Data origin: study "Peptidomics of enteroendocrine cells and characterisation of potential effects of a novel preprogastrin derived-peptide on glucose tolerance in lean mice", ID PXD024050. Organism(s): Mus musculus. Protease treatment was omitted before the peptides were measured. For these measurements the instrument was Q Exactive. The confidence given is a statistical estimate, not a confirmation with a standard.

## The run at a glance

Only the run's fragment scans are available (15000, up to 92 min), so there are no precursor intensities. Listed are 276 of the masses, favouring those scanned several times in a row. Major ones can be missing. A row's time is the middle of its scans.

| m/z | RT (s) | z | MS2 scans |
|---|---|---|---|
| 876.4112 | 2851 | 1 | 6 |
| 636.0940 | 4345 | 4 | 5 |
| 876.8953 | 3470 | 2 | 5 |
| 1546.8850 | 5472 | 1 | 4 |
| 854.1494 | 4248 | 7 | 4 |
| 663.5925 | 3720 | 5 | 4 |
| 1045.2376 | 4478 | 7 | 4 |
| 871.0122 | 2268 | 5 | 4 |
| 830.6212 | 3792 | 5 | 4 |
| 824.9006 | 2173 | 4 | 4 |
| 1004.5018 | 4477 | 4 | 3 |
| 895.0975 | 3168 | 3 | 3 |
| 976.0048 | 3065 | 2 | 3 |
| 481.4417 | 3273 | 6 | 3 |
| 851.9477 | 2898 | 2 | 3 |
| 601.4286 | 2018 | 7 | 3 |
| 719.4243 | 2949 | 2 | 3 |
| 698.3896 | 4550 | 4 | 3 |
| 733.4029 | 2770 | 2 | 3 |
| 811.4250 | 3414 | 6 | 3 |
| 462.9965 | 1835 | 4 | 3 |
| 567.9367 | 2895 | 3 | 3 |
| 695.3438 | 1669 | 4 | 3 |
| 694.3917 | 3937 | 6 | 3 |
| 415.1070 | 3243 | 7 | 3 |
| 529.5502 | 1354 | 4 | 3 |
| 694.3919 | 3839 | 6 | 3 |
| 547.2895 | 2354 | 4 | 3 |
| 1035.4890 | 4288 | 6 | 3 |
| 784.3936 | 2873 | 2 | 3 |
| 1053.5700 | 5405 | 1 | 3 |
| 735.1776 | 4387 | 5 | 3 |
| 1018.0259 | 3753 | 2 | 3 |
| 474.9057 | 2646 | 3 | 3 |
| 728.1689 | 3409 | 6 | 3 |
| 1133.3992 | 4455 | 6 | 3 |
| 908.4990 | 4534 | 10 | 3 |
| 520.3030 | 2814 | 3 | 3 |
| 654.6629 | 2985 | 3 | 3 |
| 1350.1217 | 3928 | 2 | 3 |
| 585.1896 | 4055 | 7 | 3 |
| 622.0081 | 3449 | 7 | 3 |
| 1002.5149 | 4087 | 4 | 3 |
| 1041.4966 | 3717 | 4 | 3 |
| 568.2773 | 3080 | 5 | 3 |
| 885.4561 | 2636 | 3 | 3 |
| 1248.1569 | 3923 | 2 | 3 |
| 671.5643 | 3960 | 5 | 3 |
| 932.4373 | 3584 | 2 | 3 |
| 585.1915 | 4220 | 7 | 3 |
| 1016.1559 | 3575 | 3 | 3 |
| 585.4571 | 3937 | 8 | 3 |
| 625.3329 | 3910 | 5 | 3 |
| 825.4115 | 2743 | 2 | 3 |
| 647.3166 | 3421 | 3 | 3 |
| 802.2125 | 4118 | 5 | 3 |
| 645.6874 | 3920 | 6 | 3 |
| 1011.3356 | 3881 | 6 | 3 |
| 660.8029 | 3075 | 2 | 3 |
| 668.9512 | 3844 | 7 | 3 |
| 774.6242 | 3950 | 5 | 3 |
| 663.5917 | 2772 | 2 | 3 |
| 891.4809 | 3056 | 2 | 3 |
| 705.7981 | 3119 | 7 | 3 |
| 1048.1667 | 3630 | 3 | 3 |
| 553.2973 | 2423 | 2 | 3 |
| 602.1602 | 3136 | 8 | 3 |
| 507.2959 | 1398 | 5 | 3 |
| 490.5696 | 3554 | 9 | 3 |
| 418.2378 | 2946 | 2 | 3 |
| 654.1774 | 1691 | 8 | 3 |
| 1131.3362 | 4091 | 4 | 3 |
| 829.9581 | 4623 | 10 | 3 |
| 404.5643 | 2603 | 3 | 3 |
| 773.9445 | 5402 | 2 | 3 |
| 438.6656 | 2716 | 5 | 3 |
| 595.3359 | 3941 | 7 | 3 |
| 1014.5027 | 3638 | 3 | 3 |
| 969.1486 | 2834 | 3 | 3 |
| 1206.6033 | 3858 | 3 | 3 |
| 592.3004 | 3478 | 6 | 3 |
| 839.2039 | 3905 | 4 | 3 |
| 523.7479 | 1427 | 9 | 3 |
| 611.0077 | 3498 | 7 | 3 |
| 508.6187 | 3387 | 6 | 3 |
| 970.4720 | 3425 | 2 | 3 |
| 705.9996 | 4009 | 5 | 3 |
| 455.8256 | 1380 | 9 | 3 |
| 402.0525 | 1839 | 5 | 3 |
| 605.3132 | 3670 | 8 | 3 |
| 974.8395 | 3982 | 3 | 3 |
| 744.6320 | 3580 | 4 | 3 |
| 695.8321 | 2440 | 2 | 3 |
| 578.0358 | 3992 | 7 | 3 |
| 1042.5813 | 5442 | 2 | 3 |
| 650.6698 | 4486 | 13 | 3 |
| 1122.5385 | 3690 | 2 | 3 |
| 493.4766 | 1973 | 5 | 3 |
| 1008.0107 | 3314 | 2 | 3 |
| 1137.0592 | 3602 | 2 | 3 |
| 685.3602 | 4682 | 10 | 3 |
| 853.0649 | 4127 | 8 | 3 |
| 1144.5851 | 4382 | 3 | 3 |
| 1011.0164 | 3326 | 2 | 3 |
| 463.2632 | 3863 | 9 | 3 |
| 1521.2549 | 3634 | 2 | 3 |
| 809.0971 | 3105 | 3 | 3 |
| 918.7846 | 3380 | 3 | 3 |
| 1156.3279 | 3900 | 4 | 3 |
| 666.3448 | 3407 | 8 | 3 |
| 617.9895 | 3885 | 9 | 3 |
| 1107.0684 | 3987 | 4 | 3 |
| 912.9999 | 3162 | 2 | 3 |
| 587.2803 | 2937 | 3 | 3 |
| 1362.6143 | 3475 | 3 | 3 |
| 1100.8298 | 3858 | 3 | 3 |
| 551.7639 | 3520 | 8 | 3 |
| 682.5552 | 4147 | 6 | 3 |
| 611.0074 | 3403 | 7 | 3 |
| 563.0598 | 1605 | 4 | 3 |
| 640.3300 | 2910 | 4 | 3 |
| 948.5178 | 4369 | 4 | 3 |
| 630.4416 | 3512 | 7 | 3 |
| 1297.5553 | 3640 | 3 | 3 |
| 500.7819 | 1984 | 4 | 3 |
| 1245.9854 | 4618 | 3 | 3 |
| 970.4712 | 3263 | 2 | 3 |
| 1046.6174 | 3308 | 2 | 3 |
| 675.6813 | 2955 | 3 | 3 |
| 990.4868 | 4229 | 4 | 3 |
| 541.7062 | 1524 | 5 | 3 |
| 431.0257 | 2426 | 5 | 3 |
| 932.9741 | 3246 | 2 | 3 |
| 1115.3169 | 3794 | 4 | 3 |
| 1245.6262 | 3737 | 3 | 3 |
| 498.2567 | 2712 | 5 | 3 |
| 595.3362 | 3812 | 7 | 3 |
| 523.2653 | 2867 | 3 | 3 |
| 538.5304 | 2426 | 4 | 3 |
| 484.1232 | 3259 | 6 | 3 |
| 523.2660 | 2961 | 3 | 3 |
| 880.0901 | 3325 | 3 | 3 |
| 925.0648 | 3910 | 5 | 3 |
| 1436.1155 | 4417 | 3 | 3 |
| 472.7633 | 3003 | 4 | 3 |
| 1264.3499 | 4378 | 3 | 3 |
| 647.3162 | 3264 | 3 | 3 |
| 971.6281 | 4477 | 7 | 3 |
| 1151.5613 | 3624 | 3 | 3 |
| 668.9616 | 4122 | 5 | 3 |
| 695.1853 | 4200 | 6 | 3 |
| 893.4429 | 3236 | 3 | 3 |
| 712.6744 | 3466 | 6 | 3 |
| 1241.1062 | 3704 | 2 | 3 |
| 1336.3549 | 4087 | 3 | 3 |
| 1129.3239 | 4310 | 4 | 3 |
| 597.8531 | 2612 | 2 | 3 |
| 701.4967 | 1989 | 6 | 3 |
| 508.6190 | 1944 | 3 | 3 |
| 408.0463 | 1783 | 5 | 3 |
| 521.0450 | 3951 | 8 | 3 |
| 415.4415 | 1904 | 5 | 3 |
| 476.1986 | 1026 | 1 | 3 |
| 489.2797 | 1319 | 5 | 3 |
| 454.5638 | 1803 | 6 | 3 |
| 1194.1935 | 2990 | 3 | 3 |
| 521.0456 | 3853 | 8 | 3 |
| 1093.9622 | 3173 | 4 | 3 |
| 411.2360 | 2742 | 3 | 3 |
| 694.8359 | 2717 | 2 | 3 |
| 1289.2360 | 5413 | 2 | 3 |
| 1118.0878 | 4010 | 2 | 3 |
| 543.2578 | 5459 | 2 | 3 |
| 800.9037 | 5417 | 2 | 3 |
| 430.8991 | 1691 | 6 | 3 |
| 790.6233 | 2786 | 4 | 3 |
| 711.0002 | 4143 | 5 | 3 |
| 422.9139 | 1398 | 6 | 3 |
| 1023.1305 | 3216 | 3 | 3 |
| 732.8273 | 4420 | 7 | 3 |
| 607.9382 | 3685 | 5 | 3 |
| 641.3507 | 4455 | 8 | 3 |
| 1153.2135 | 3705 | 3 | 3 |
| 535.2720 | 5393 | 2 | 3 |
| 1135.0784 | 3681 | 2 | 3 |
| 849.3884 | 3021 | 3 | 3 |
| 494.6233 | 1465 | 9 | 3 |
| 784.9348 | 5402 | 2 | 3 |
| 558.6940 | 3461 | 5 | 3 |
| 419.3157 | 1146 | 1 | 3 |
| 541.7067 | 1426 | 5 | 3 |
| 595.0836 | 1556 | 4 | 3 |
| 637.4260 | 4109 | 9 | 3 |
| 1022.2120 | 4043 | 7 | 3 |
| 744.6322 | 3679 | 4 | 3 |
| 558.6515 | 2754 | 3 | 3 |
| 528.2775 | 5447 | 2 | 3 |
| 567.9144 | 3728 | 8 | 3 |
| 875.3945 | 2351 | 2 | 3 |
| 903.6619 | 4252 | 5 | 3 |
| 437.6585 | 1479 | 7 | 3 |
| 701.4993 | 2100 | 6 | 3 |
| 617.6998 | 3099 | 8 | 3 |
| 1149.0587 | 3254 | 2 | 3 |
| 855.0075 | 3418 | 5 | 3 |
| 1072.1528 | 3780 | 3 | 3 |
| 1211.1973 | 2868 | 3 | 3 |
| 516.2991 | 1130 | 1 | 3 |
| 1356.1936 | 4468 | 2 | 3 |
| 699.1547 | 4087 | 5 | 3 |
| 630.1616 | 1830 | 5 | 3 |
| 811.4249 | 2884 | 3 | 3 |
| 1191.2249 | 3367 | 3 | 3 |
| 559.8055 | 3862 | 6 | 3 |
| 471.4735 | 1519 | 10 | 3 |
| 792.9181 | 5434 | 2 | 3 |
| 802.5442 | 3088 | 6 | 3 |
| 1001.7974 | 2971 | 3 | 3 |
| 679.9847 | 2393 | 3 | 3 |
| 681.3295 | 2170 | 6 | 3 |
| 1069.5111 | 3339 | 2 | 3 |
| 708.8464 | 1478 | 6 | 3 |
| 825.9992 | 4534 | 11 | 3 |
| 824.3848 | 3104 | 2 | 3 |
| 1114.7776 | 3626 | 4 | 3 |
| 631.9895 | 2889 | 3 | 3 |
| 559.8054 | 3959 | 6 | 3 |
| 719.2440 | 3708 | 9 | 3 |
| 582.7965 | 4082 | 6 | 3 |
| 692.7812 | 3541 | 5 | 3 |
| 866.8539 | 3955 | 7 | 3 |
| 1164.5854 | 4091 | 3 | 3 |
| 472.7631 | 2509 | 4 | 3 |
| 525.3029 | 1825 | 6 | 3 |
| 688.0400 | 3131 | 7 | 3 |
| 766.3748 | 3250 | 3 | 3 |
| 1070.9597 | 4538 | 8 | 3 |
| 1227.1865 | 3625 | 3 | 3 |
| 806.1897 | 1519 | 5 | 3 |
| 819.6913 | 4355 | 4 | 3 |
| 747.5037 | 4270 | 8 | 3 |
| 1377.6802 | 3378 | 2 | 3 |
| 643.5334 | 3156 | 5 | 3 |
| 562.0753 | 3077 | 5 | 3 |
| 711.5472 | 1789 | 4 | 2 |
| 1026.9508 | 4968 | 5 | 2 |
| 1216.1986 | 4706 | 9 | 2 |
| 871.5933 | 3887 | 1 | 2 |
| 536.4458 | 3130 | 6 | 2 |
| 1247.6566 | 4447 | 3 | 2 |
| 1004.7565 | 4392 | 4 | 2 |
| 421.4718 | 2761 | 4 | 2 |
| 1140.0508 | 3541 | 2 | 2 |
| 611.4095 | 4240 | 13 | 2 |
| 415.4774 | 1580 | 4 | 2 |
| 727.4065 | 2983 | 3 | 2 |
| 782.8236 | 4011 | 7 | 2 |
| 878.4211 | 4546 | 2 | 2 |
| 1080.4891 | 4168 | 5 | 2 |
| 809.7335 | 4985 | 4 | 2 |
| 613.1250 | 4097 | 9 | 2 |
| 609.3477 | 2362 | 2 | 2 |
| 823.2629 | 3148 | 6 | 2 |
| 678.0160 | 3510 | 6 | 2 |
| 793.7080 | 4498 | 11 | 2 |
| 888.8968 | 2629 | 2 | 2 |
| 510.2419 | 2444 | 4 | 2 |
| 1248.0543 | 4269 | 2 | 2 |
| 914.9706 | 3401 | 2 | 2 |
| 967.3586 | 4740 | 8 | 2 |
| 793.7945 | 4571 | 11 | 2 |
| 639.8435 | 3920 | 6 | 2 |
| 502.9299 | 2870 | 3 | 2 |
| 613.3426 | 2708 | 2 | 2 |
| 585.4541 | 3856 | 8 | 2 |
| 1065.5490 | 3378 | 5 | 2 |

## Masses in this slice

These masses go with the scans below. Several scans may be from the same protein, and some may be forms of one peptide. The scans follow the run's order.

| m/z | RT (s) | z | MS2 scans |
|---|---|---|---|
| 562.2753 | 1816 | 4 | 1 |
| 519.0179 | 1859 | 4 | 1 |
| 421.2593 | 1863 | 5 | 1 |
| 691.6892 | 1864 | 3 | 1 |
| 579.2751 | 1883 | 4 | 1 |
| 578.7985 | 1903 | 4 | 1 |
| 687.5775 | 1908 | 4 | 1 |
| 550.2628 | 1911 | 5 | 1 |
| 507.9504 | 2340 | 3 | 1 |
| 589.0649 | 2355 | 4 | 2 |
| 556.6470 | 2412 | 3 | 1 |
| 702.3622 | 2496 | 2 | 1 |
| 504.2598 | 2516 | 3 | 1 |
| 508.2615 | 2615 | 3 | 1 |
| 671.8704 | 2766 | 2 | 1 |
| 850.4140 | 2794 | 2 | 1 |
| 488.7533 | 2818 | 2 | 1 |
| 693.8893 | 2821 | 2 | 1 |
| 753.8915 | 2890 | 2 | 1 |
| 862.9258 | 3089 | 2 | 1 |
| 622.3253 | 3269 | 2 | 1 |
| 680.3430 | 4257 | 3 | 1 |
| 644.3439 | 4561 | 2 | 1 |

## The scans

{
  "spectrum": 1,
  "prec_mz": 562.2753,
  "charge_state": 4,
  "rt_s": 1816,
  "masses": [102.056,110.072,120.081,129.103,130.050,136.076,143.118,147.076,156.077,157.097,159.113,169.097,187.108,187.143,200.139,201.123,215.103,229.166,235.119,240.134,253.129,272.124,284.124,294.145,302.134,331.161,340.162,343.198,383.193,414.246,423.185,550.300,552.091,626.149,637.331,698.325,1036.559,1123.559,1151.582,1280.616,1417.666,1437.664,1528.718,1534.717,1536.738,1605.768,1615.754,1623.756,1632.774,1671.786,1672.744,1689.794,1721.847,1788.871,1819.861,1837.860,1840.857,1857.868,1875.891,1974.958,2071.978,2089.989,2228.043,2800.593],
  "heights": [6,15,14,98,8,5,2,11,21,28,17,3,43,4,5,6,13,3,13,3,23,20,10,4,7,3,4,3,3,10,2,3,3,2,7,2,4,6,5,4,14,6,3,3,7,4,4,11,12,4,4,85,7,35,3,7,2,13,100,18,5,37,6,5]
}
Explained peaks: y17 (1875.891) | a2 (129.103) | y15 (1689.794) | internal VS (187.108) | y19 (2089.989) | y16 (1788.871) | b2 (157.097) | y2 (253.129) | y1 (156.077) | b3 (272.124) | y18 (1974.958) | internal VS-CO (159.113) | immonium H (110.072) | y2-H2O (235.119) | internal VD (215.103) | y17-H2O (1857.868) | y14 (1632.774) | internal DVS-H2O (284.124) | y6 (637.331) | internal DVS (302.134) | internal IS (201.123) | immonium E (102.056) | y19-H2O (2071.978) | y10 (1151.582) | y11 (1280.616) | y9 (1036.559) | y3 (340.162) | y14-NH3 (1615.754) | y15-H2O (1671.786) | internal VSVG (343.198) | y5 (550.300) | internal VS-H2O (169.097) | y13-NH3 (1528.718) | internal KDS (331.161)
Best match: GVDVSVGSQHEDRKDSPISPH (prob. 99%)
Source protein: Lipopolysaccharide-responsive and beige-like anchor protein (Lrba, Q9ESE1)

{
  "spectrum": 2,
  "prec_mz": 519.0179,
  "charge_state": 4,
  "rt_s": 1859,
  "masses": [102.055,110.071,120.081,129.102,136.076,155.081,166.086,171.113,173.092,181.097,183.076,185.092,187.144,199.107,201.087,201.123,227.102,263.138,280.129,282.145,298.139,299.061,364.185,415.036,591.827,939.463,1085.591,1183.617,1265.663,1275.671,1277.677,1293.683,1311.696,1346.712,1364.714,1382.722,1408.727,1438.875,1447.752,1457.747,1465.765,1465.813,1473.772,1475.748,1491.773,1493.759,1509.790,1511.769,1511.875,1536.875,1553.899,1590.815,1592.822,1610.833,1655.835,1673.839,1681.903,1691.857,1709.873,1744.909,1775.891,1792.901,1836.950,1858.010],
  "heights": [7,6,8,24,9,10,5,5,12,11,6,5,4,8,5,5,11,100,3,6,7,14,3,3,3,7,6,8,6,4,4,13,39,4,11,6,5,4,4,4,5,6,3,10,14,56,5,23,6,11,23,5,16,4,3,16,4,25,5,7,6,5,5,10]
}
Explained peaks: y2 (263.138) | b14-H2O (1493.759) | b16-H2O (1691.857) | b14 (1511.769) | a2 (173.092) | b13-H2O (1364.714) | internal PE (227.102) | internal PT-H2O (181.097) | immonium F (120.081) | internal PT (199.107) | a1 (102.055) | b3 (298.139) | b2-H2O (183.076) | b13 (1382.722) | b2 (201.087) | b16 (1709.873) | y1 (166.086) | b17-H2O (1792.901) | internal PT-CO (171.113) | b15-H2O (1590.815) | b12-H2O (1277.677) | y13 (1447.752) | b3-H2O (280.129) | y3 (364.185)
Best match: EAPEAKKQKVEGSEPTTPF (prob. 90%)
Source protein: Nucleolin (Ncl, P09405)

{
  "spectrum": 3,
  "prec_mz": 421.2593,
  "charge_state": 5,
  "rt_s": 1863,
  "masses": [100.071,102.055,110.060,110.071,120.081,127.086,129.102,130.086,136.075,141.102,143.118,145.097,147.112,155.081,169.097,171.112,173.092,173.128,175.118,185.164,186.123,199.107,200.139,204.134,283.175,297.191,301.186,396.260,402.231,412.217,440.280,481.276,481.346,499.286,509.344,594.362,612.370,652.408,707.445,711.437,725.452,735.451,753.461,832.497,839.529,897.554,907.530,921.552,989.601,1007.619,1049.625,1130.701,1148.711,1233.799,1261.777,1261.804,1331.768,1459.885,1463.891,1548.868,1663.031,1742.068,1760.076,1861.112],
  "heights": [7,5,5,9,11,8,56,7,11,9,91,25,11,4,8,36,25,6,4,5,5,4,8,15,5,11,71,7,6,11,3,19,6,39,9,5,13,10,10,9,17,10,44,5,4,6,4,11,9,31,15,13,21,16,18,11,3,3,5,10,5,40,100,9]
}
Explained peaks: y17 (1760.076) | a2 (143.118) | y3 (301.186) | y1-H2O (129.102) | y17-H2O (1742.068) | y5 (499.286) | b2 (171.112) | y10 (1007.619) | internal AT (173.092) | internal AT-CO (145.097) | y5-H2O (481.276) | y2 (204.134) | y6 (612.370) | internal PAK (297.191) | y1 (147.112) | internal PAKKNI (652.408) | y7 (711.437) | y18 (1861.112) | internal PA-CO (141.102) | internal PAKVI (509.344) | internal PG-CO (127.086) | internal AK (200.139) | internal PA (169.097) | y1-NH3 (130.086) | internal PAKV (396.260) | y4 (402.231) | y3-H2O (283.175) | y14 (1463.891) | y2-H2O (186.123) | y16 (1663.031) | y6-H2O (594.362) | internal PG (155.081) | internal TP (199.107) | y8 (839.529)
Best match: AVATPAKKNITPAKVIPTPGK (prob. 99%)
Source protein: Nucleolin (Ncl, P09405)

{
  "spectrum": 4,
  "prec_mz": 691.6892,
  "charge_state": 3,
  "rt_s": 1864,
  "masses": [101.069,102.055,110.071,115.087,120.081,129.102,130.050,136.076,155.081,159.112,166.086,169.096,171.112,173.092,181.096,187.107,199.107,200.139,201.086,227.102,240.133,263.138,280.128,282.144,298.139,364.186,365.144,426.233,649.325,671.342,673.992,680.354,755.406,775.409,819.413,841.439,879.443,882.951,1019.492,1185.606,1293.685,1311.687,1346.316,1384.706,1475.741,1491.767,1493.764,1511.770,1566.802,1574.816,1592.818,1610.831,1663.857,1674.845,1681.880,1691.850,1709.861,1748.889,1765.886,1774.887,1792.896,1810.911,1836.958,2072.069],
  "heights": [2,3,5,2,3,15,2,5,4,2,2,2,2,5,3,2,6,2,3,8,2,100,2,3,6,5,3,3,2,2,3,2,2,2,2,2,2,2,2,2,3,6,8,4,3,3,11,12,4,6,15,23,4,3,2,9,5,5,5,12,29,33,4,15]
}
The same neutral mass as scan 2, in a different charge state and at about the same time. Shared peaks include that scan's b2, b3, b14, b16, y1, y2 and y3.
Explained peaks: y2 (263.138) | b17 (1810.911) | b17-H2O (1792.896) | b14 (1511.770) | b14-H2O (1493.764) | b16-H2O (1691.850) | internal PE (227.102) | b3 (298.139) | internal PT (199.107) | y3 (364.186) | a2 (173.092) | b16 (1709.861) | a1 (102.055) | internal PT-H2O (181.096) | b2 (201.086) | immonium F (120.081) | internal PEAK (426.233) | a16 (1681.880) | internal PT-CO (171.112) | immonium Q (101.069) | b3-H2O (280.128) | internal AK (200.139) | y1 (166.086) | internal AP (169.096)
Best match: EAPEAKKQKVEGSEPTTPF (prob. 90%)
Source protein: Nucleolin (Ncl, P09405)

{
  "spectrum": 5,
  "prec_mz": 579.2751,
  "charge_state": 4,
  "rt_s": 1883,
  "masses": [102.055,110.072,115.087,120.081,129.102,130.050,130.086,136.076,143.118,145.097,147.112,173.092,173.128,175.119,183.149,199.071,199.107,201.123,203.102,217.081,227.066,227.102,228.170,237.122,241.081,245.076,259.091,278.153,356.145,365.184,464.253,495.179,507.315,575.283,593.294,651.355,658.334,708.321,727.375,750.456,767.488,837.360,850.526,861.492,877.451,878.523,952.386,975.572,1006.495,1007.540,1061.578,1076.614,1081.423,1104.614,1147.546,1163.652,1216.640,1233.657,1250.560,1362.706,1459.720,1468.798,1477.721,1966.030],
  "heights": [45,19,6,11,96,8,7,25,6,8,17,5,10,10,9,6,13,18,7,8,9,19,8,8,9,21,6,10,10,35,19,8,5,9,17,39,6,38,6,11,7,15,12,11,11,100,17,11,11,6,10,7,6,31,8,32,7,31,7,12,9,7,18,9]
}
Explained peaks: b8 (878.523) | y1-H2O (129.102) | immonium E (102.055) | internal PRPTAQ (651.355) | y6 (708.321) | y3 (365.184) | b10 (1104.614) | b11 (1233.657) | internal ED (245.076) | internal PE (227.102) | y4 (464.253) | b13 (1477.721) | y8 (952.386) | y1 (147.112) | y5 (593.294) | y7 (837.360) | internal PT (199.107) | b12 (1362.706) | a8 (850.526) | b9 (975.572) | b7 (750.456) | b8-NH3 (861.492) | y2 (278.153) | internal PEE (356.145) | internal EE-H2O (241.081) | internal ED-H2O (227.066) | y5-H2O (575.283) | b13-H2O (1459.720) | internal ED-CO (217.081) | internal TA-CO (145.097) | b2 (228.170) | y1-NH3 (130.086) | b11-NH3 (1216.640) | a10 (1076.614) | y9 (1081.423) | internal EE (259.091) | internal TA (173.092)
Best match: KVPRPTAQPEEEDEDEVSMK (prob. 99%)
Source protein: FK506-binding protein 15 (Fkbp15, Q6P9Q6)

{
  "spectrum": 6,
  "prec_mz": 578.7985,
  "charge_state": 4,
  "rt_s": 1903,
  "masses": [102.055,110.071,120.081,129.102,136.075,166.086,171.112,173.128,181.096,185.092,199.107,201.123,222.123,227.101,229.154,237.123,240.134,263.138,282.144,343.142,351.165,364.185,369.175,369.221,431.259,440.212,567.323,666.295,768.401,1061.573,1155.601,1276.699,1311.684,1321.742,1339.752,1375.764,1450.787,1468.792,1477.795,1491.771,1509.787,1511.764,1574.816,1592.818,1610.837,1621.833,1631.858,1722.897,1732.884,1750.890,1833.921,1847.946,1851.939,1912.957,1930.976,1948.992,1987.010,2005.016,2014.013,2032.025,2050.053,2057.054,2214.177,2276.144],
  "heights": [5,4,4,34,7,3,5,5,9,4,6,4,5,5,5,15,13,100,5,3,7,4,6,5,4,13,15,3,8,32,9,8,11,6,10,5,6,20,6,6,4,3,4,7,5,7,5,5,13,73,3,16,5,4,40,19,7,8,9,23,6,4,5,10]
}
Compared with scan 4, the neutral mass is about 239.12 Da heavier. The peaks in common include scan 4's y1, y2 and y3. Moved by the same mass: scan 4's b2 to 440.212 (b4 here), b14 to 1750.890 (b16 here), b16 to 1948.992 (b18 here), b17 to 2050.053 (b19 here).
Explained peaks: y2 (263.138) | b16 (1750.890) | b18-H2O (1930.976) | b19-H2O (2032.025) | b18 (1948.992) | b17 (1847.946) | b4 (440.212) | b2 (240.134) | b16-H2O (1732.884) | internal PT-H2O (181.096) | b3-H2O (351.165) | b13 (1477.795) | b3 (369.175) | b19 (2050.053) | internal PT (199.107) | internal PT-CO (171.112) | internal PE (227.101) | b2-H2O (222.123) | immonium E (102.055) | a16 (1722.897) | immonium F (120.081) | y3 (364.185) | b3++ (185.092) | y1 (166.086)
Best match: (pyro)-QKEAPEAKKQKVEGSEPTTPF (prob. 99%)
Source protein: Nucleolin (Ncl, P09405)

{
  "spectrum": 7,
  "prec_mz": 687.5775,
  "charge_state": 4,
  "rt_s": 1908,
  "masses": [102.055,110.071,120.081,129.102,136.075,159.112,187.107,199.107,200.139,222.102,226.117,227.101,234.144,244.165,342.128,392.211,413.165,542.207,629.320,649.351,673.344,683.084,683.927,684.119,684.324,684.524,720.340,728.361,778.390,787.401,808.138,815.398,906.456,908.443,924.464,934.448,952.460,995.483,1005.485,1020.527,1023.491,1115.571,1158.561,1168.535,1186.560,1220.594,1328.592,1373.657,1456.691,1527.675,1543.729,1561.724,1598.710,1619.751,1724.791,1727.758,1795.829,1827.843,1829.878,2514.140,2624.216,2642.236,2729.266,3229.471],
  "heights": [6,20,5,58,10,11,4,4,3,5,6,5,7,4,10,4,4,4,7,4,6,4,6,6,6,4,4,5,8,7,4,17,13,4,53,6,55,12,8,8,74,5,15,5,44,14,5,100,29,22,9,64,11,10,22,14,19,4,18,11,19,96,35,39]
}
Explained peaks: b22 (2642.236) | b8 (1023.491) | y14 (1561.724) | b7 (952.460) | a7 (924.464) | b9 (1186.560) | b12 (1527.675) | y15 (1724.791) | immonium H (110.071) | b22-H2O (2624.216) | y16 (1795.829) | b6 (815.398) | a9 (1158.561) | y11 (1220.594) | b14 (1727.758) | b21 (2514.140) | b13 (1598.710) | internal PED (342.128) | immonium Y (136.075) | y14-H2O (1543.729) | y9 (1020.527) | y7 (778.390) | b8-H2O (1005.485) | y2 (234.144) | b5 (629.320) | a6 (787.401) | b7-H2O (934.448) | a1 (102.055) | internal PE (227.101) | b9-H2O (1168.535) | internal PEDAE (542.207) | y6 (649.351) | internal PE-CO (199.107) | internal PEDA (413.165) | y4 (392.211) | internal AK (200.139)
Best match: EERLTWHAYPEDAENKEKESAKS (prob. 99%)
Source protein: Chromobox protein homolog 5 (Cbx5, Q61686)

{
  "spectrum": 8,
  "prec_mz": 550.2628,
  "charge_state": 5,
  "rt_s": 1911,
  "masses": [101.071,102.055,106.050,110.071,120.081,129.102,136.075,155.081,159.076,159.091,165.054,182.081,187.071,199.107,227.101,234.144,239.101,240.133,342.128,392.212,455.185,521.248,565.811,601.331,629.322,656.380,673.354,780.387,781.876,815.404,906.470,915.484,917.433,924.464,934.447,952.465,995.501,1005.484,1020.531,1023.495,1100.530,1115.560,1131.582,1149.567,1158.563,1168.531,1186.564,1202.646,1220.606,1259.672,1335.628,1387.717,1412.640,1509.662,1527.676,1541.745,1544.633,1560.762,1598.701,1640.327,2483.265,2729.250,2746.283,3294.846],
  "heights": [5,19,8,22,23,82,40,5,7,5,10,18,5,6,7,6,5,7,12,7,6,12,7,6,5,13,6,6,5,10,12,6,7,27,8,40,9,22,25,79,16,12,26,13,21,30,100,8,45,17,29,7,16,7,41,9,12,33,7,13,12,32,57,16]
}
The same neutral mass as scan 7, in a different charge state and at about the same time. Shared peaks include scan 7's b8, b9, b12, b13, y2, y4, y9 and y11.
Explained peaks: b9 (1186.564) | b8 (1023.495) | y11 (1220.606) | b12 (1527.676) | b7 (952.465) | immonium Y (136.075) | b9-H2O (1168.531) | y12 (1335.628) | a7 (924.464) | y10-H2O (1131.582) | y9 (1020.531) | immonium H (110.071) | b8-H2O (1005.484) | y20-NH3++ (1158.563) | a1 (102.055) | b11 (1412.640) | y10 (1149.567) | internal PED (342.128) | y8 (906.470) | y5 (521.248) | b6 (815.404) | a8 (995.501) | b7-H2O (934.447) | y1 (106.050) | internal SA (159.076) | b12-H2O (1509.662) | internal PE (227.101) | b13 (1598.701) | y4 (392.212) | y2 (234.144) | internal PE-CO (199.107) | a5 (601.331) | internal DA (187.071) | immonium W (159.091) | b5 (629.322)
Best match: EERLTWHAYPEDAENKEKESAKS (prob. 99%)
Source protein: Chromobox protein homolog 5 (Cbx5, Q61686)

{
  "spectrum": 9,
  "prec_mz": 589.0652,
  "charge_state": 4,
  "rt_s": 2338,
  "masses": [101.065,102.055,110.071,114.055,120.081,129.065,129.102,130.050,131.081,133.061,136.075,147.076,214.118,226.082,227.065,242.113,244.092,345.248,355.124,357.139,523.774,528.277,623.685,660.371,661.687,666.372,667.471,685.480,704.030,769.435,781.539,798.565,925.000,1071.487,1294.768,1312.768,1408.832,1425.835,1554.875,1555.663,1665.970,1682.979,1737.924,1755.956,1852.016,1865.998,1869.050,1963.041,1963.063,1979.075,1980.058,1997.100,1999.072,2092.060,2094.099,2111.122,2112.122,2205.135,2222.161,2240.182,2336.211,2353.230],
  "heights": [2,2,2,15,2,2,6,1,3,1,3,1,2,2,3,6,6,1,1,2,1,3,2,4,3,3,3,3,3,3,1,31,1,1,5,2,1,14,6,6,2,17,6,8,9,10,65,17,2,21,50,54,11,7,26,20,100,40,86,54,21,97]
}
Explained peaks: y17 (2112.122) | precursor (2353.230) | y15 (1869.050) | y18 (2240.182) | y16 (1997.100) | y16-NH3 (1980.058) | y6 (798.565) | y17-H2O (2094.099) | y16-H2O (1979.075) | y13 (1682.979) | b1 (114.055) | y11 (1425.835) | y15-NH3 (1852.016) | b2 (242.113) | internal QD (244.092) | b13 (1555.663) | y12 (1554.875) | y10-NH3 (1294.768) | y5 (685.480) | y16+++ (666.372) | y12-NH3++ (769.435) | y15+++ (623.685) | b3 (357.139) | immonium E (102.055) | a2 (214.118) | y6-NH3 (781.539)
Best match: (ac)-AQDQGEKENPMRELRIRKL (prob. 99%)
Source protein: Large ribosomal subunit protein uL5 (Rpl11, Q9CXW4)

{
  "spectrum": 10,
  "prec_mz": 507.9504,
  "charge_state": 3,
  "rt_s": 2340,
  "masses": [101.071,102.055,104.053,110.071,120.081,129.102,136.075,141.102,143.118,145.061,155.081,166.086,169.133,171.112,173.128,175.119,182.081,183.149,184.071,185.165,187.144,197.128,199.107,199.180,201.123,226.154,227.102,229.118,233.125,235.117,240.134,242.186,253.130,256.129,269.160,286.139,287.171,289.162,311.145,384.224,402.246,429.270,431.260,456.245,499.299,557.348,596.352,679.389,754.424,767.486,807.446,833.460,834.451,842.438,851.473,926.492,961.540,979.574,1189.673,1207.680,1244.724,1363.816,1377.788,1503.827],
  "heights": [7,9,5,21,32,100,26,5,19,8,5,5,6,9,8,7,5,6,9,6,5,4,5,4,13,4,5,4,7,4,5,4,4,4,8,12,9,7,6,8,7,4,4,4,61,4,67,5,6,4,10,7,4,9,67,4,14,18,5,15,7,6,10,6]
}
Explained peaks: y6 (596.352) | y9 (851.473) | y5 (499.299) | internal GI-CO (143.118) | y10 (979.574) | y12 (1207.680) | internal ID-CO (201.123) | internal GID (286.139) | y14 (1377.788) | b3-H2O (184.071) | internal GI (171.112) | b2 (145.061) | internal KPGT (384.224) | y9-H2O (833.460) | y4 (402.246) | y1 (175.119) | y3 (289.162) | y8 (754.424) | y12-H2O (1189.673) | y7-H2O (679.389) | internal TP (199.107) | internal PG (155.081) | internal ID (229.118) | y9-NH3 (834.451) | internal IK (242.186) | internal PGT (256.129) | b10 (926.492) | internal KP (226.154)
Best match: GSGIDIKPGTPPIGGR (prob. 99%)
Source protein: Protein PRRC2C (Prrc2c, Q3TLH4)

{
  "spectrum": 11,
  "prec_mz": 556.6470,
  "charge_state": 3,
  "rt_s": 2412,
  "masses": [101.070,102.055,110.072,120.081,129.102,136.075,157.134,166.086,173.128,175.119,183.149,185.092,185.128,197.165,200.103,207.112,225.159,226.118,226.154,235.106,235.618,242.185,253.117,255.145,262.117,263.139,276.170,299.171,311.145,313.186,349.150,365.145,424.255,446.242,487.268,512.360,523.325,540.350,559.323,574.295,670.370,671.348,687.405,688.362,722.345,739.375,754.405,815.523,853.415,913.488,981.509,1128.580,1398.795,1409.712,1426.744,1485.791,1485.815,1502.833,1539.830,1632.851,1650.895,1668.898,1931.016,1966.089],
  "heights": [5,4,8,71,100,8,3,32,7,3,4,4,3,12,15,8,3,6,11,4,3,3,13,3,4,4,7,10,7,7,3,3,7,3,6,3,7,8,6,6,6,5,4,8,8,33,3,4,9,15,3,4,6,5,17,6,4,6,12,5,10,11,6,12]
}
Explained peaks: immonium F (120.081) | y6 (739.375) | y1 (166.086) | y12 (1426.744) | internal AQ (200.103) | y2 (253.117) | y13 (1539.830) | internal PK (226.154) | internal AQV (299.171) | y7 (853.415) | y6-NH3 (722.345) | b5 (540.350) | b5-NH3 (523.325) | internal IAQ (313.186) | b4-NH3 (424.255) | internal FK (276.170) | b13 (1502.833) | internal PKFNS (574.295) | internal FKNP (487.268) | b12-NH3 (1398.795) | immonium Q (101.070) | y12-NH3 (1409.712) | b7 (815.523) | b13-NH3 (1485.815) | b6 (687.405) | internal FN (262.117) | y2-H2O (235.106) | y9 (1128.580) | internal IA (185.128) | internal IA-CO (157.134) | y3-H2O (349.150) | y8 (981.509) | b2 (242.185) | internal AQVF (446.242) | b2-NH3 (225.159)
Best match: KIAQVFKNPKFNSF (prob. 99%)
Source protein: Chymotrypsinogen B (Ctrb1, Q9CR35)

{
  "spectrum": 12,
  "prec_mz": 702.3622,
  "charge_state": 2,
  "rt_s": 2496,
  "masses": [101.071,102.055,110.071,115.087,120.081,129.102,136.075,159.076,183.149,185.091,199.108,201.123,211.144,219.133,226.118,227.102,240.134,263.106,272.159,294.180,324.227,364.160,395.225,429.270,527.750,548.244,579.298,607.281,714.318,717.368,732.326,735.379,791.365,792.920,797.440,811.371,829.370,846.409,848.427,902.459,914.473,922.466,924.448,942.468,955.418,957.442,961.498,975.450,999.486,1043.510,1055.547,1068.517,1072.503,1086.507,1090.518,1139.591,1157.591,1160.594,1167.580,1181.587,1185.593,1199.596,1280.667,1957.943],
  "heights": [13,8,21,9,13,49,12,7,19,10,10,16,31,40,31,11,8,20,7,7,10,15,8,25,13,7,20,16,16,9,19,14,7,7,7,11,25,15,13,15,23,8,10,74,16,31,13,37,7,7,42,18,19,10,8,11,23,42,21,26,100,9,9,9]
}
Explained peaks: b12 (1185.593) | y11 (1160.594) | y2 (219.133) | b10 (975.450) | b10-H2O (957.442) | b3-H2O (226.118) | y4 (429.270) | a12 (1157.591) | immonium H (110.071) | b12-H2O (1167.580) | b11 (1072.503) | b6 (607.281) | y2-H2O (201.123) | internal PEH (364.160) | b11-H2O++ (527.750) | internal PLL (324.227) | b13-H2O (1280.667) | internal PSPL (395.225) | immonium E (102.055) | y8 (797.440) | internal PEHPS (548.244) | b8 (791.365)
Best match: GSVPEHPSPSPLLS (prob. 90%)
Source protein: Heterogeneous nuclear ribonucleoproteins C1/C2 (Hnrnpc, Q9Z204)

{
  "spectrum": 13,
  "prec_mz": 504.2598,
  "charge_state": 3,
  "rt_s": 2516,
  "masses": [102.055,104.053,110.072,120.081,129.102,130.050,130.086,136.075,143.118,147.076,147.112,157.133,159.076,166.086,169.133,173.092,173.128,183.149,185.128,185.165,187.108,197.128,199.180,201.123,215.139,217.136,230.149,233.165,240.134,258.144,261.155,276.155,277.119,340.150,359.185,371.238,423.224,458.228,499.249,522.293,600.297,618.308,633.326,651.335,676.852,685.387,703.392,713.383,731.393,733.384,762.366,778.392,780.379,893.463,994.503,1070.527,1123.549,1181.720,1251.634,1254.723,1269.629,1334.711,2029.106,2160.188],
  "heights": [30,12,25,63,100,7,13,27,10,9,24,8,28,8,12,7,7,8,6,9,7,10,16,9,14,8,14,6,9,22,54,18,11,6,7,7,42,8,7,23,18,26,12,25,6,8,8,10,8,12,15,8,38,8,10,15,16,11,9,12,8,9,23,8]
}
Explained peaks: y1-H2O (129.102) | immonium F (120.081) | y3 (423.224) | y6 (780.379) | immonium E (102.055) | b2 (159.076) | b6 (618.308) | y5 (651.335) | y1 (147.112) | y4 (522.293) | y2-H2O (258.144) | b6-H2O (600.297) | y2 (276.155) | y9 (1123.549) | b10-H2O (1070.527) | y6-H2O (762.366) | internal TL (215.139) | internal TK (230.149) | y1-NH3 (130.086) | y5-H2O (633.326) | internal FE (277.119) | b7-H2O (713.383) | internal TL-H2O (197.128) | y8 (994.503) | y10 (1251.634) | y7 (893.463) | b7 (731.393) | internal AT (173.092) | b5-H2O (499.249) | y11++ (676.852)
Best match: SATKETLEEVFEK (prob. 99%)
Source protein: Nucleolin (Ncl, P09405)

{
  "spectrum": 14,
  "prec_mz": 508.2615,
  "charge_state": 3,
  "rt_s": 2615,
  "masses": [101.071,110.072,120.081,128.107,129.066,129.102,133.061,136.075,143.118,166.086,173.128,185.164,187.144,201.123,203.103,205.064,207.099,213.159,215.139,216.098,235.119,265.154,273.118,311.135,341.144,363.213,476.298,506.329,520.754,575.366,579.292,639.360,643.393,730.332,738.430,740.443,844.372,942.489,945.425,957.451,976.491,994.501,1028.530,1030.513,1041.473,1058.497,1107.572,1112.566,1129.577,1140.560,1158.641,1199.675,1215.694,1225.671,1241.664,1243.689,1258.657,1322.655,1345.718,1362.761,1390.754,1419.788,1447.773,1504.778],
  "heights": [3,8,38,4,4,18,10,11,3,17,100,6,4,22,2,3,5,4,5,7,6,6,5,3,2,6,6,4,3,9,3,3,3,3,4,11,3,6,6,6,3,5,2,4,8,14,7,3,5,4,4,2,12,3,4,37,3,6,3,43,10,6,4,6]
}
Explained peaks: a2 (173.128) | immonium F (120.081) | b2 (201.123) | y1 (166.086) | immonium Y (136.075) | y6 (740.443) | internal PHKLV (575.366) | immonium H (110.072) | internal TN (216.098) | y9 (1107.572) | y11 (1322.655) | internal LV-CO (185.164) | internal PHK (363.213) | y2 (265.154) | internal PH (235.119) | internal PHKL (476.298) | internal LT (215.139) | internal TNG (273.118) | y4 (506.329) | internal LV (213.159) | internal LT-CO (187.144) | y11-CH4SO (1258.657) | internal GM(ox) (205.064) | y5 (643.393)
Best match: SLTNGM(ox)YPHKLVF (prob. 99%)
Source protein: Large ribosomal subunit protein eL6 (Rpl6, P47911)

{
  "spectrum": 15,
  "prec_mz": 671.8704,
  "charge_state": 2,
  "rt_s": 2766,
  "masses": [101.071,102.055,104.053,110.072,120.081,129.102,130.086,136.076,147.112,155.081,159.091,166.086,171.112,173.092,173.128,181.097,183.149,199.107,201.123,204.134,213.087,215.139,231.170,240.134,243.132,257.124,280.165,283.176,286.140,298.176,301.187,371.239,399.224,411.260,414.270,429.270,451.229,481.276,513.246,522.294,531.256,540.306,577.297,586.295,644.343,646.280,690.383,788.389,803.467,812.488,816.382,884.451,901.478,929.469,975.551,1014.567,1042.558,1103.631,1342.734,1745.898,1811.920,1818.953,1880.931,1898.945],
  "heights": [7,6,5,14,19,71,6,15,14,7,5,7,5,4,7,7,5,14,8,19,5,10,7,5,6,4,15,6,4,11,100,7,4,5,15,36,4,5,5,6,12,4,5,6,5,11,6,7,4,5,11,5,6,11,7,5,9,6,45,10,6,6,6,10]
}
Explained peaks: y3 (301.187) | y1-H2O (129.102) | precursor (1342.734) | y2 (204.134) | y4 (414.270) | immonium Y (136.076) | y1 (147.112) | b4 (531.256) | b5 (646.280) | b7 (816.382) | b8 (929.469) | b9 (1042.558) | immonium Q (101.071) | y9 (975.551) | a7 (788.389) | y3-H2O (283.176) | a8 (901.478) | y1-NH3 (130.086) | y10 (1103.631) | y8 (812.488) | a9 (1014.567) | b4-H2O (513.246) | internal DGI (286.140) | internal DGII (399.224)
Best match: (pyro)-QQKYDGIILPGK (prob. 99%)
Source protein: Large ribosomal subunit protein uL5 (Rpl11, Q9CXW4)

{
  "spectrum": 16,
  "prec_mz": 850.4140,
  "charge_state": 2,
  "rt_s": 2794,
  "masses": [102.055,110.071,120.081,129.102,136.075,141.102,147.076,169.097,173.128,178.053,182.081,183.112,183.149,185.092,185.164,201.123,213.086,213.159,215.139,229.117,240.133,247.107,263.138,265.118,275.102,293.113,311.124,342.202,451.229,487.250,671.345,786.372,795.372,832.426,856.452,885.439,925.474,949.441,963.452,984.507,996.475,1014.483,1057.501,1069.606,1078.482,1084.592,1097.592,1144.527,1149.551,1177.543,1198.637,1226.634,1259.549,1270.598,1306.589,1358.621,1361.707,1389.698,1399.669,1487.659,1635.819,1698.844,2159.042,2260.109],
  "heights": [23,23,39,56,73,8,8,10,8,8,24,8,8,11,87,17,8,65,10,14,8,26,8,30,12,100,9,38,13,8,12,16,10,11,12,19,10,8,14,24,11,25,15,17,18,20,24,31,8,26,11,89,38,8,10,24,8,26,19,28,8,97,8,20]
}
Explained peaks: y2-H2O (293.113) | b11 (1226.634) | a2 (185.164) | immonium Y (136.075) | b2 (213.159) | b3 (342.202) | y10 (1259.549) | y9 (1144.527) | y12 (1487.659) | b12 (1389.698) | y1 (182.081) | y11 (1358.621) | b9 (984.507) | b10 (1097.592) | immonium E (102.055) | internal VE-CO (201.123) | y8 (1057.501) | internal VE (229.117) | b8 (856.452) | a11 (1198.637) | y2 (311.124) | a12 (1361.707)
Best match: LVEVDSGRQIEYEY (prob. 99%)
Source protein: Lamin-B1 (Lmnb1, P14733)

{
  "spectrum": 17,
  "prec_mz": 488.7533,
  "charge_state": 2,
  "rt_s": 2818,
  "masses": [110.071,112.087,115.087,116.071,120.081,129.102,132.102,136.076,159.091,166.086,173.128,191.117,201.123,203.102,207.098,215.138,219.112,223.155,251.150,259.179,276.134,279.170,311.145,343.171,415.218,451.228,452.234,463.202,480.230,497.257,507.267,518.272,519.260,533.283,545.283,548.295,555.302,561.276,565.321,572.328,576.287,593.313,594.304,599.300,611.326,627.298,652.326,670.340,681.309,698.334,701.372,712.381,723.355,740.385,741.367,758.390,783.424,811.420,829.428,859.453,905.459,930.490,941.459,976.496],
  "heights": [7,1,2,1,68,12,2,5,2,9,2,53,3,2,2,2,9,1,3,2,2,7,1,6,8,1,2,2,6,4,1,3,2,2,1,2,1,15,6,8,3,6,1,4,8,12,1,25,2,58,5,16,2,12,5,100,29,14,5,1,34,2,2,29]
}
Explained peaks: y6 (758.390) | immonium F (120.081) | b6 (698.334) | a2 (191.117) | y7 (905.459) | precursor (976.496) | a7 (783.424) | a6 (670.340) | b5 (561.276) | b7 (811.420) | y6-H2O (740.385) | b2 (219.112) | y1 (166.086) | y4 (572.328) | y2 (279.170) | immonium H (110.071) | internal GERH (480.230) | internal GER (343.171) | y6-NH3 (741.367) | y5 (701.372) | internal HL (251.150) | b3 (276.134) | b6-NH3 (681.309) | a5 (533.283) | y4-NH3 (555.302) | internal HL-CO (223.155) | immonium R-NH3 (112.087)
Best match: AFGERHLF (prob. 98%)
Source protein: Collagen alpha-1(VI) chain (Col6a1, Q04857)

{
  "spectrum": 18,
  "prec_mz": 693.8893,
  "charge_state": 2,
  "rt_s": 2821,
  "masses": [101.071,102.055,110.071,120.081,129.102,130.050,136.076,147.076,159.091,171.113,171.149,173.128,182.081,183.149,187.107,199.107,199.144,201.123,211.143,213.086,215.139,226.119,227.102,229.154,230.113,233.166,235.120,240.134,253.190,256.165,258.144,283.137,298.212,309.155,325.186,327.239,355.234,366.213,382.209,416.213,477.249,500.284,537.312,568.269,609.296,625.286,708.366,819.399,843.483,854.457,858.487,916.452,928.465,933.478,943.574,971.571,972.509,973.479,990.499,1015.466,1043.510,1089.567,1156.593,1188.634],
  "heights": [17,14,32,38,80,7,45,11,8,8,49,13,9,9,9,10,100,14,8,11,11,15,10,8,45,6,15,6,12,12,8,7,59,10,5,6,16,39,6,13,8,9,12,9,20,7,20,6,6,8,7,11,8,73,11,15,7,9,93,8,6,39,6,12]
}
Explained peaks: b2 (199.144) | y9 (990.499) | y8 (933.478) | b3 (298.212) | a2 (171.149) | y3 (366.213) | y10 (1089.567) | immonium H (110.071) | y5 (609.296) | y6 (708.366) | immonium Q (101.071) | internal VVVG (355.234) | internal PH (235.120) | internal PQ (226.119) | immonium E (102.055) | internal VVG (256.165) | y11 (1188.634) | y8-NH3 (916.452) | internal EP-CO (199.107) | internal EP (227.102) | internal PQVNE (568.269) | y9-NH3 (973.479) | y4-H2O (477.249) | internal GPQ (283.137) | internal VGPQ (382.209) | y7-NH3 (819.399) | internal PQV (325.186)
Best match: VVVVGPQVNEPHI (prob. 99%)
Source protein: Collagen alpha-1(VI) chain (Col6a1, Q04857)

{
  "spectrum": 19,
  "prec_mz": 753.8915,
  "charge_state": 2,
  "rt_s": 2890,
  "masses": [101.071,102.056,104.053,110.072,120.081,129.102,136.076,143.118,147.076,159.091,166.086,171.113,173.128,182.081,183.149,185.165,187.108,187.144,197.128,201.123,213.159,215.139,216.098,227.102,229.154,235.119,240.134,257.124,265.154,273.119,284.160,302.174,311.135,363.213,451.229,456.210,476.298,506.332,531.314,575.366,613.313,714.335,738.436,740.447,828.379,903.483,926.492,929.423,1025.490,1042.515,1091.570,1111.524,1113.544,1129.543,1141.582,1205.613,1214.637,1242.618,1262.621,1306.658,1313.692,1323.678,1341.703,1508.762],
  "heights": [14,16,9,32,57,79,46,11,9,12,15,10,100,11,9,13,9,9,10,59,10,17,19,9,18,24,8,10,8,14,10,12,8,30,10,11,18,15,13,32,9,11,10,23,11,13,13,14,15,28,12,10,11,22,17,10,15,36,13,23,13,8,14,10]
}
Against scan 14, the neutral mass is about 15.99 Da lighter. The peaks in common include that scan's b2, y1, y2, y4 and y6. Shifted by that mass: scan 14's y9 to 1091.570, y11 to 1306.658.
Explained peaks: a2 (173.128) | b2 (201.123) | immonium F (120.081) | immonium Y (136.076) | b11 (1242.618) | internal PHKLV (575.366) | immonium H (110.072) | internal PHK (363.213) | internal PH (235.119) | y11 (1306.658) | y6 (740.447) | b10 (1129.543) | internal TN (216.098) | internal PHKL (476.298) | internal LT (215.139) | a11 (1214.637) | y1 (166.086) | y4 (506.332) | b12 (1341.703) | internal TNG (273.119) | internal LV-CO (185.165) | b3 (302.174) | y9 (1091.570) | b5-NH3 (456.210) | internal LV (213.159) | y10 (1205.613) | b3-H2O (284.160) | b10-H2O (1111.524) | internal LT-H2O (197.128) | internal LT-CO (187.144) | b11-NH3++ (613.313) | immonium M (104.053) | y2 (265.154) | b12-H2O (1323.678)
Best match: SLTNGMYPHKLVF (prob. 99%)
Source protein: Large ribosomal subunit protein eL6 (Rpl6, P47911)

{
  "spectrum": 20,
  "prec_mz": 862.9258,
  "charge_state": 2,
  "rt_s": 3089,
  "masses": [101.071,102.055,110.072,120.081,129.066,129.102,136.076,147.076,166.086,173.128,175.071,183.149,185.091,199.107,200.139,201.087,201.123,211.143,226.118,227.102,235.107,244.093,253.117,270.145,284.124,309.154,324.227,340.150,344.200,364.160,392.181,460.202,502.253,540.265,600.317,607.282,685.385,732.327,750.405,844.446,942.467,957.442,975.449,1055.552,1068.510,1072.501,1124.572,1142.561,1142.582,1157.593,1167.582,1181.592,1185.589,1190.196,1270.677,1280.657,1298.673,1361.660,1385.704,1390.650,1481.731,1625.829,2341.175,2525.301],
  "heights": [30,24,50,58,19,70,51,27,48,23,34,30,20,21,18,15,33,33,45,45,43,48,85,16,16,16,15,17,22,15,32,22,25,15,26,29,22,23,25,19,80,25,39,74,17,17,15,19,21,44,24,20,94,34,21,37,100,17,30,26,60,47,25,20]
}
Compared with scan 12, the neutral mass is about 321.13 Da heavier. Shared peaks include that scan's b6, b10, b11 and b12. Moved by the same mass: that scan's y2 to 540.265 (y5 here), y4 to 750.405 (y7 here), y11 to 1481.731 (y14 here).
Explained peaks: b13 (1298.673) | b12 (1185.589) | y2 (253.117) | y14 (1481.731) | immonium F (120.081) | immonium H (110.072) | y1 (166.086) | b3-H2O (226.118) | a12 (1157.593) | y2-H2O (235.107) | b10 (975.449) | b13-H2O (1280.657) | b14 (1385.704) | b6 (607.282) | b10-H2O (957.442) | y7 (750.405) | b12-H2O (1167.582) | immonium E (102.055) | a13 (1270.677) | y3 (340.150) | b11 (1072.501) | internal PEH (364.160) | internal PLL (324.227) | y5 (540.265)
Best match: GSVPEHPSPSPLLSSSF (prob. 99%)
Source protein: Heterogeneous nuclear ribonucleoproteins C1/C2 (Hnrnpc, Q9Z204)

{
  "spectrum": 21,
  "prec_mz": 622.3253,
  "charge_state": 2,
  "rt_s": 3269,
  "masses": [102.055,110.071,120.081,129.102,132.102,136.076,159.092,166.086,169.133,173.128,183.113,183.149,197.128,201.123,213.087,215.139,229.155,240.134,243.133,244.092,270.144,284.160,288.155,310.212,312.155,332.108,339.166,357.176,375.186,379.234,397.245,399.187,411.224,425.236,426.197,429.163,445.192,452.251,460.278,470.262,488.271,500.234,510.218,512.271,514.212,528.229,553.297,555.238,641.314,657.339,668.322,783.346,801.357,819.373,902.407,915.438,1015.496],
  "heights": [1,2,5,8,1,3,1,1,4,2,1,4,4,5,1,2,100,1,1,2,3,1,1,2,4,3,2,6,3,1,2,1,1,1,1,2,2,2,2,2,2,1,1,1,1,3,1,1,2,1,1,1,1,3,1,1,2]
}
Explained peaks: y2 (229.155) | b4-H2O (357.176) | b2 (201.123) | internal DPV (312.155) | internal PV (197.128) | internal PV-CO (169.133) | internal SED (332.108) | b4 (375.186) | b8 (819.373) | b3-H2O (270.144) | a2 (173.128) | b10 (1015.496) | y3-H2O (310.212) | b5-H2O (470.262) | a5 (460.278) | b5 (488.271) | internal ISED (445.192) | internal SEDP (429.163) | immonium E (102.055) | b2-H2O (183.113) | internal DP (213.087) | y1 (132.102) | b3 (288.155) | b8-H2O (801.357)
Best match: ISSSISEDPVPI (prob. 99%)
Source protein: VIP peptides (Vip, P32648)

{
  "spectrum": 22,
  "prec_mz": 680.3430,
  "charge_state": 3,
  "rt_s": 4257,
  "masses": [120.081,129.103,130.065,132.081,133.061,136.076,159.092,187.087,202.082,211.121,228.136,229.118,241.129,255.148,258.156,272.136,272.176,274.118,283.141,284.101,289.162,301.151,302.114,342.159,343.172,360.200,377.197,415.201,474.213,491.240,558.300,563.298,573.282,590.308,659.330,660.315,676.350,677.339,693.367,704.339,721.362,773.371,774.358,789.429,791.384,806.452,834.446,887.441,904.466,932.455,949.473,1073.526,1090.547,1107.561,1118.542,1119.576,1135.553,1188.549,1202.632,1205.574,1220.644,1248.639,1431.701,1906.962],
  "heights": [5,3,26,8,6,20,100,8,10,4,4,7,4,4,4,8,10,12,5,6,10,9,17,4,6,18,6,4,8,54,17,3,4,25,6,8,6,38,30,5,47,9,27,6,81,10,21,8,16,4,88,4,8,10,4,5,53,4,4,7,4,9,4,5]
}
Explained peaks: immonium W (159.092) | b8 (949.473) | y7 (791.384) | y4 (491.240) | b9 (1135.553) | b6 (721.362) | y6 (677.339) | a6 (693.367) | y7-NH3 (774.358) | y5 (590.308) | b7 (834.446) | immonium Y (136.076) | y3 (360.200) | internal DW (302.114) | b5 (558.300) | y8 (904.466) | internal DW-CO (274.118) | a7 (806.452) | internal SN (202.082) | a9 (1107.561) | y2 (289.162) | b10 (1248.639) | y7-H2O (773.371) | internal VSN (301.151) | y9 (1090.547) | y4-NH3 (474.213) | y6-NH3 (660.315) | y2-NH3 (272.136) | y8-NH3 (887.441) | y10 (1205.574) | internal ID (229.118) | y3-NH3 (343.172) | y1 (133.061) | y6-H2O (659.330) | b16 (1906.962) | b6-NH3 (704.339) | internal VSN-H2O (283.141) | a10 (1220.644) | b2-NH3 (241.129) | internal IN (228.136) | b2 (258.156) | y5-NH3 (573.282) | b8-NH3 (932.455) | y10-NH3 (1188.549) | b12-H2O (1431.701) | y9-NH3 (1073.526) | internal IDW (415.201)
Best match: TRVSNYIDWINSVMARN (prob. 99%)
Source protein: Chymotrypsin-like elastase family member 2A (Cela2a, P05208)

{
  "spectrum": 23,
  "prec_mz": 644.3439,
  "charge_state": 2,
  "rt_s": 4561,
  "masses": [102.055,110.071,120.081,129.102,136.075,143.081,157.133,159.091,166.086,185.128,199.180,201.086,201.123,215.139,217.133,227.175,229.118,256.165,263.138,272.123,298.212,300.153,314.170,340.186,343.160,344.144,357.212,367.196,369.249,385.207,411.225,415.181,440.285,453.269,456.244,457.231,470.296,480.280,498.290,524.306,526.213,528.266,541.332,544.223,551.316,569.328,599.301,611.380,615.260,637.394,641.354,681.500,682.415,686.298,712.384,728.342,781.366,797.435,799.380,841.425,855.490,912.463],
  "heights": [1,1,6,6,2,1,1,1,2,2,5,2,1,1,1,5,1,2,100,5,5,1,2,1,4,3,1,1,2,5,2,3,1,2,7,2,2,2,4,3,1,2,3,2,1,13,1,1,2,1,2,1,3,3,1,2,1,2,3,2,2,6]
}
Explained peaks: y2 (263.138) | b6 (569.328) | immonium F (120.081) | b9 (912.463) | b2 (227.175) | internal AAE (272.123) | a2 (199.180) | b3 (298.212) | internal LAAE (385.207) | b5 (498.290) | internal AAEA (343.160) | internal AIDD (415.181) | internal IDD (344.144) | b7 (682.415) | a6 (541.332) | b4 (369.249) | b5-H2O (480.280) | internal IDDI (457.231) | internal AE (201.086) | internal EAI (314.170) | internal LA (185.128) | y1 (166.086) | b8 (797.435) | a5 (470.296) | internal LAA (256.165) | internal ID-CO (201.123) | internal AA (143.081) | internal ID (229.118) | immonium E (102.055) | b6-H2O (551.316) | internal AID (300.153) | internal LA-CO (157.133)
Best match: LLAAEAIDDIPF (prob. 99%)
Source protein: Protein disulfide-isomerase (P4hb, P09103)

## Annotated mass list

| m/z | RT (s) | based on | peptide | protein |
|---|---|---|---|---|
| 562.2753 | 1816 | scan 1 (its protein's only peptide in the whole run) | GVDVSVGSQHEDRKDSPISPH | Lrba (rests on one peptide) |
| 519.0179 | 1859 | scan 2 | EAPEAKKQKVEGSEPTTPF | Ncl |
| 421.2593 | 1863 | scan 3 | AVATPAKKNITPAKVIPTPGK | Ncl |
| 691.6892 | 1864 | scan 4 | EAPEAKKQKVEGSEPTTPF | Ncl |
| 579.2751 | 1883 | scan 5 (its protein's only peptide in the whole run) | KVPRPTAQPEEEDEDEVSMK | Fkbp15 (rests on one peptide) |
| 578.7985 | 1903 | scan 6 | (pyro)-QKEAPEAKKQKVEGSEPTTPF | Ncl |
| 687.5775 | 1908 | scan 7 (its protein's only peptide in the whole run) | EERLTWHAYPEDAENKEKESAKS | Cbx5 (rests on one peptide) |
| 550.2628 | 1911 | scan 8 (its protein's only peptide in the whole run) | EERLTWHAYPEDAENKEKESAKS | Cbx5 (rests on one peptide) |
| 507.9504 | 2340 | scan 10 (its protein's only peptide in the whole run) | GSGIDIKPGTPPIGGR | Prrc2c (rests on one peptide) |
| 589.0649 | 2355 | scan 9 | (ac)-AQDQGEKENPMRELRIRKL | Rpl11 |
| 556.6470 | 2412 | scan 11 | KIAQVFKNPKFNSF | Ctrb1 |
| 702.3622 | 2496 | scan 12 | GSVPEHPSPSPLLS | Hnrnpc |
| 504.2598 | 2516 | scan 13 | SATKETLEEVFEK | Ncl |
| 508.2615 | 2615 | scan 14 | SLTNGM(ox)YPHKLVF | Rpl6 |
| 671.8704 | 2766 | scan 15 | (pyro)-QQKYDGIILPGK | Rpl11 |
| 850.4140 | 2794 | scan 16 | LVEVDSGRQIEYEY | Lmnb1 |
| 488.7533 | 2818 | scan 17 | AFGERHLF | Col6a1 |
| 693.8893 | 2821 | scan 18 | VVVVGPQVNEPHI | Col6a1 |
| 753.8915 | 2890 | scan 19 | SLTNGMYPHKLVF | Rpl6 |
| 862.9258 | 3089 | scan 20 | GSVPEHPSPSPLLSSSF | Hnrnpc |
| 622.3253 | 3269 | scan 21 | ISSSISEDPVPI | Vip |
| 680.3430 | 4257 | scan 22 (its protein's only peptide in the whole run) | TRVSNYIDWINSVMARN | Cela2a (rests on one peptide) |
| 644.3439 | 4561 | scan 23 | LLAAEAIDDIPF | P4hb |

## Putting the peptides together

- Scans 2, 3, 4, 6 and 13: 4 peptides of Nucleolin (Ncl, P09405). These scans cover residues 89-109, 289-309 and 497-509 of its 707 residues.
- Scans 9 and 15: 2 peptides of Large ribosomal subunit protein uL5 (Rpl11, Q9CXW4). These scans cover residues 2-20 and 167-178 of its 178 residues.
- Scans 12 and 20: 2 peptides of Heterogeneous nuclear ribonucleoproteins C1/C2 (Hnrnpc, Q9Z204). These scans cover residues 106-122 of its 313 residues.
- Scans 17 and 18: 2 peptides of Collagen alpha-1(VI) chain (Col6a1, Q04857). These scans cover residues 968-980 and 994-1001 of its 1025 residues.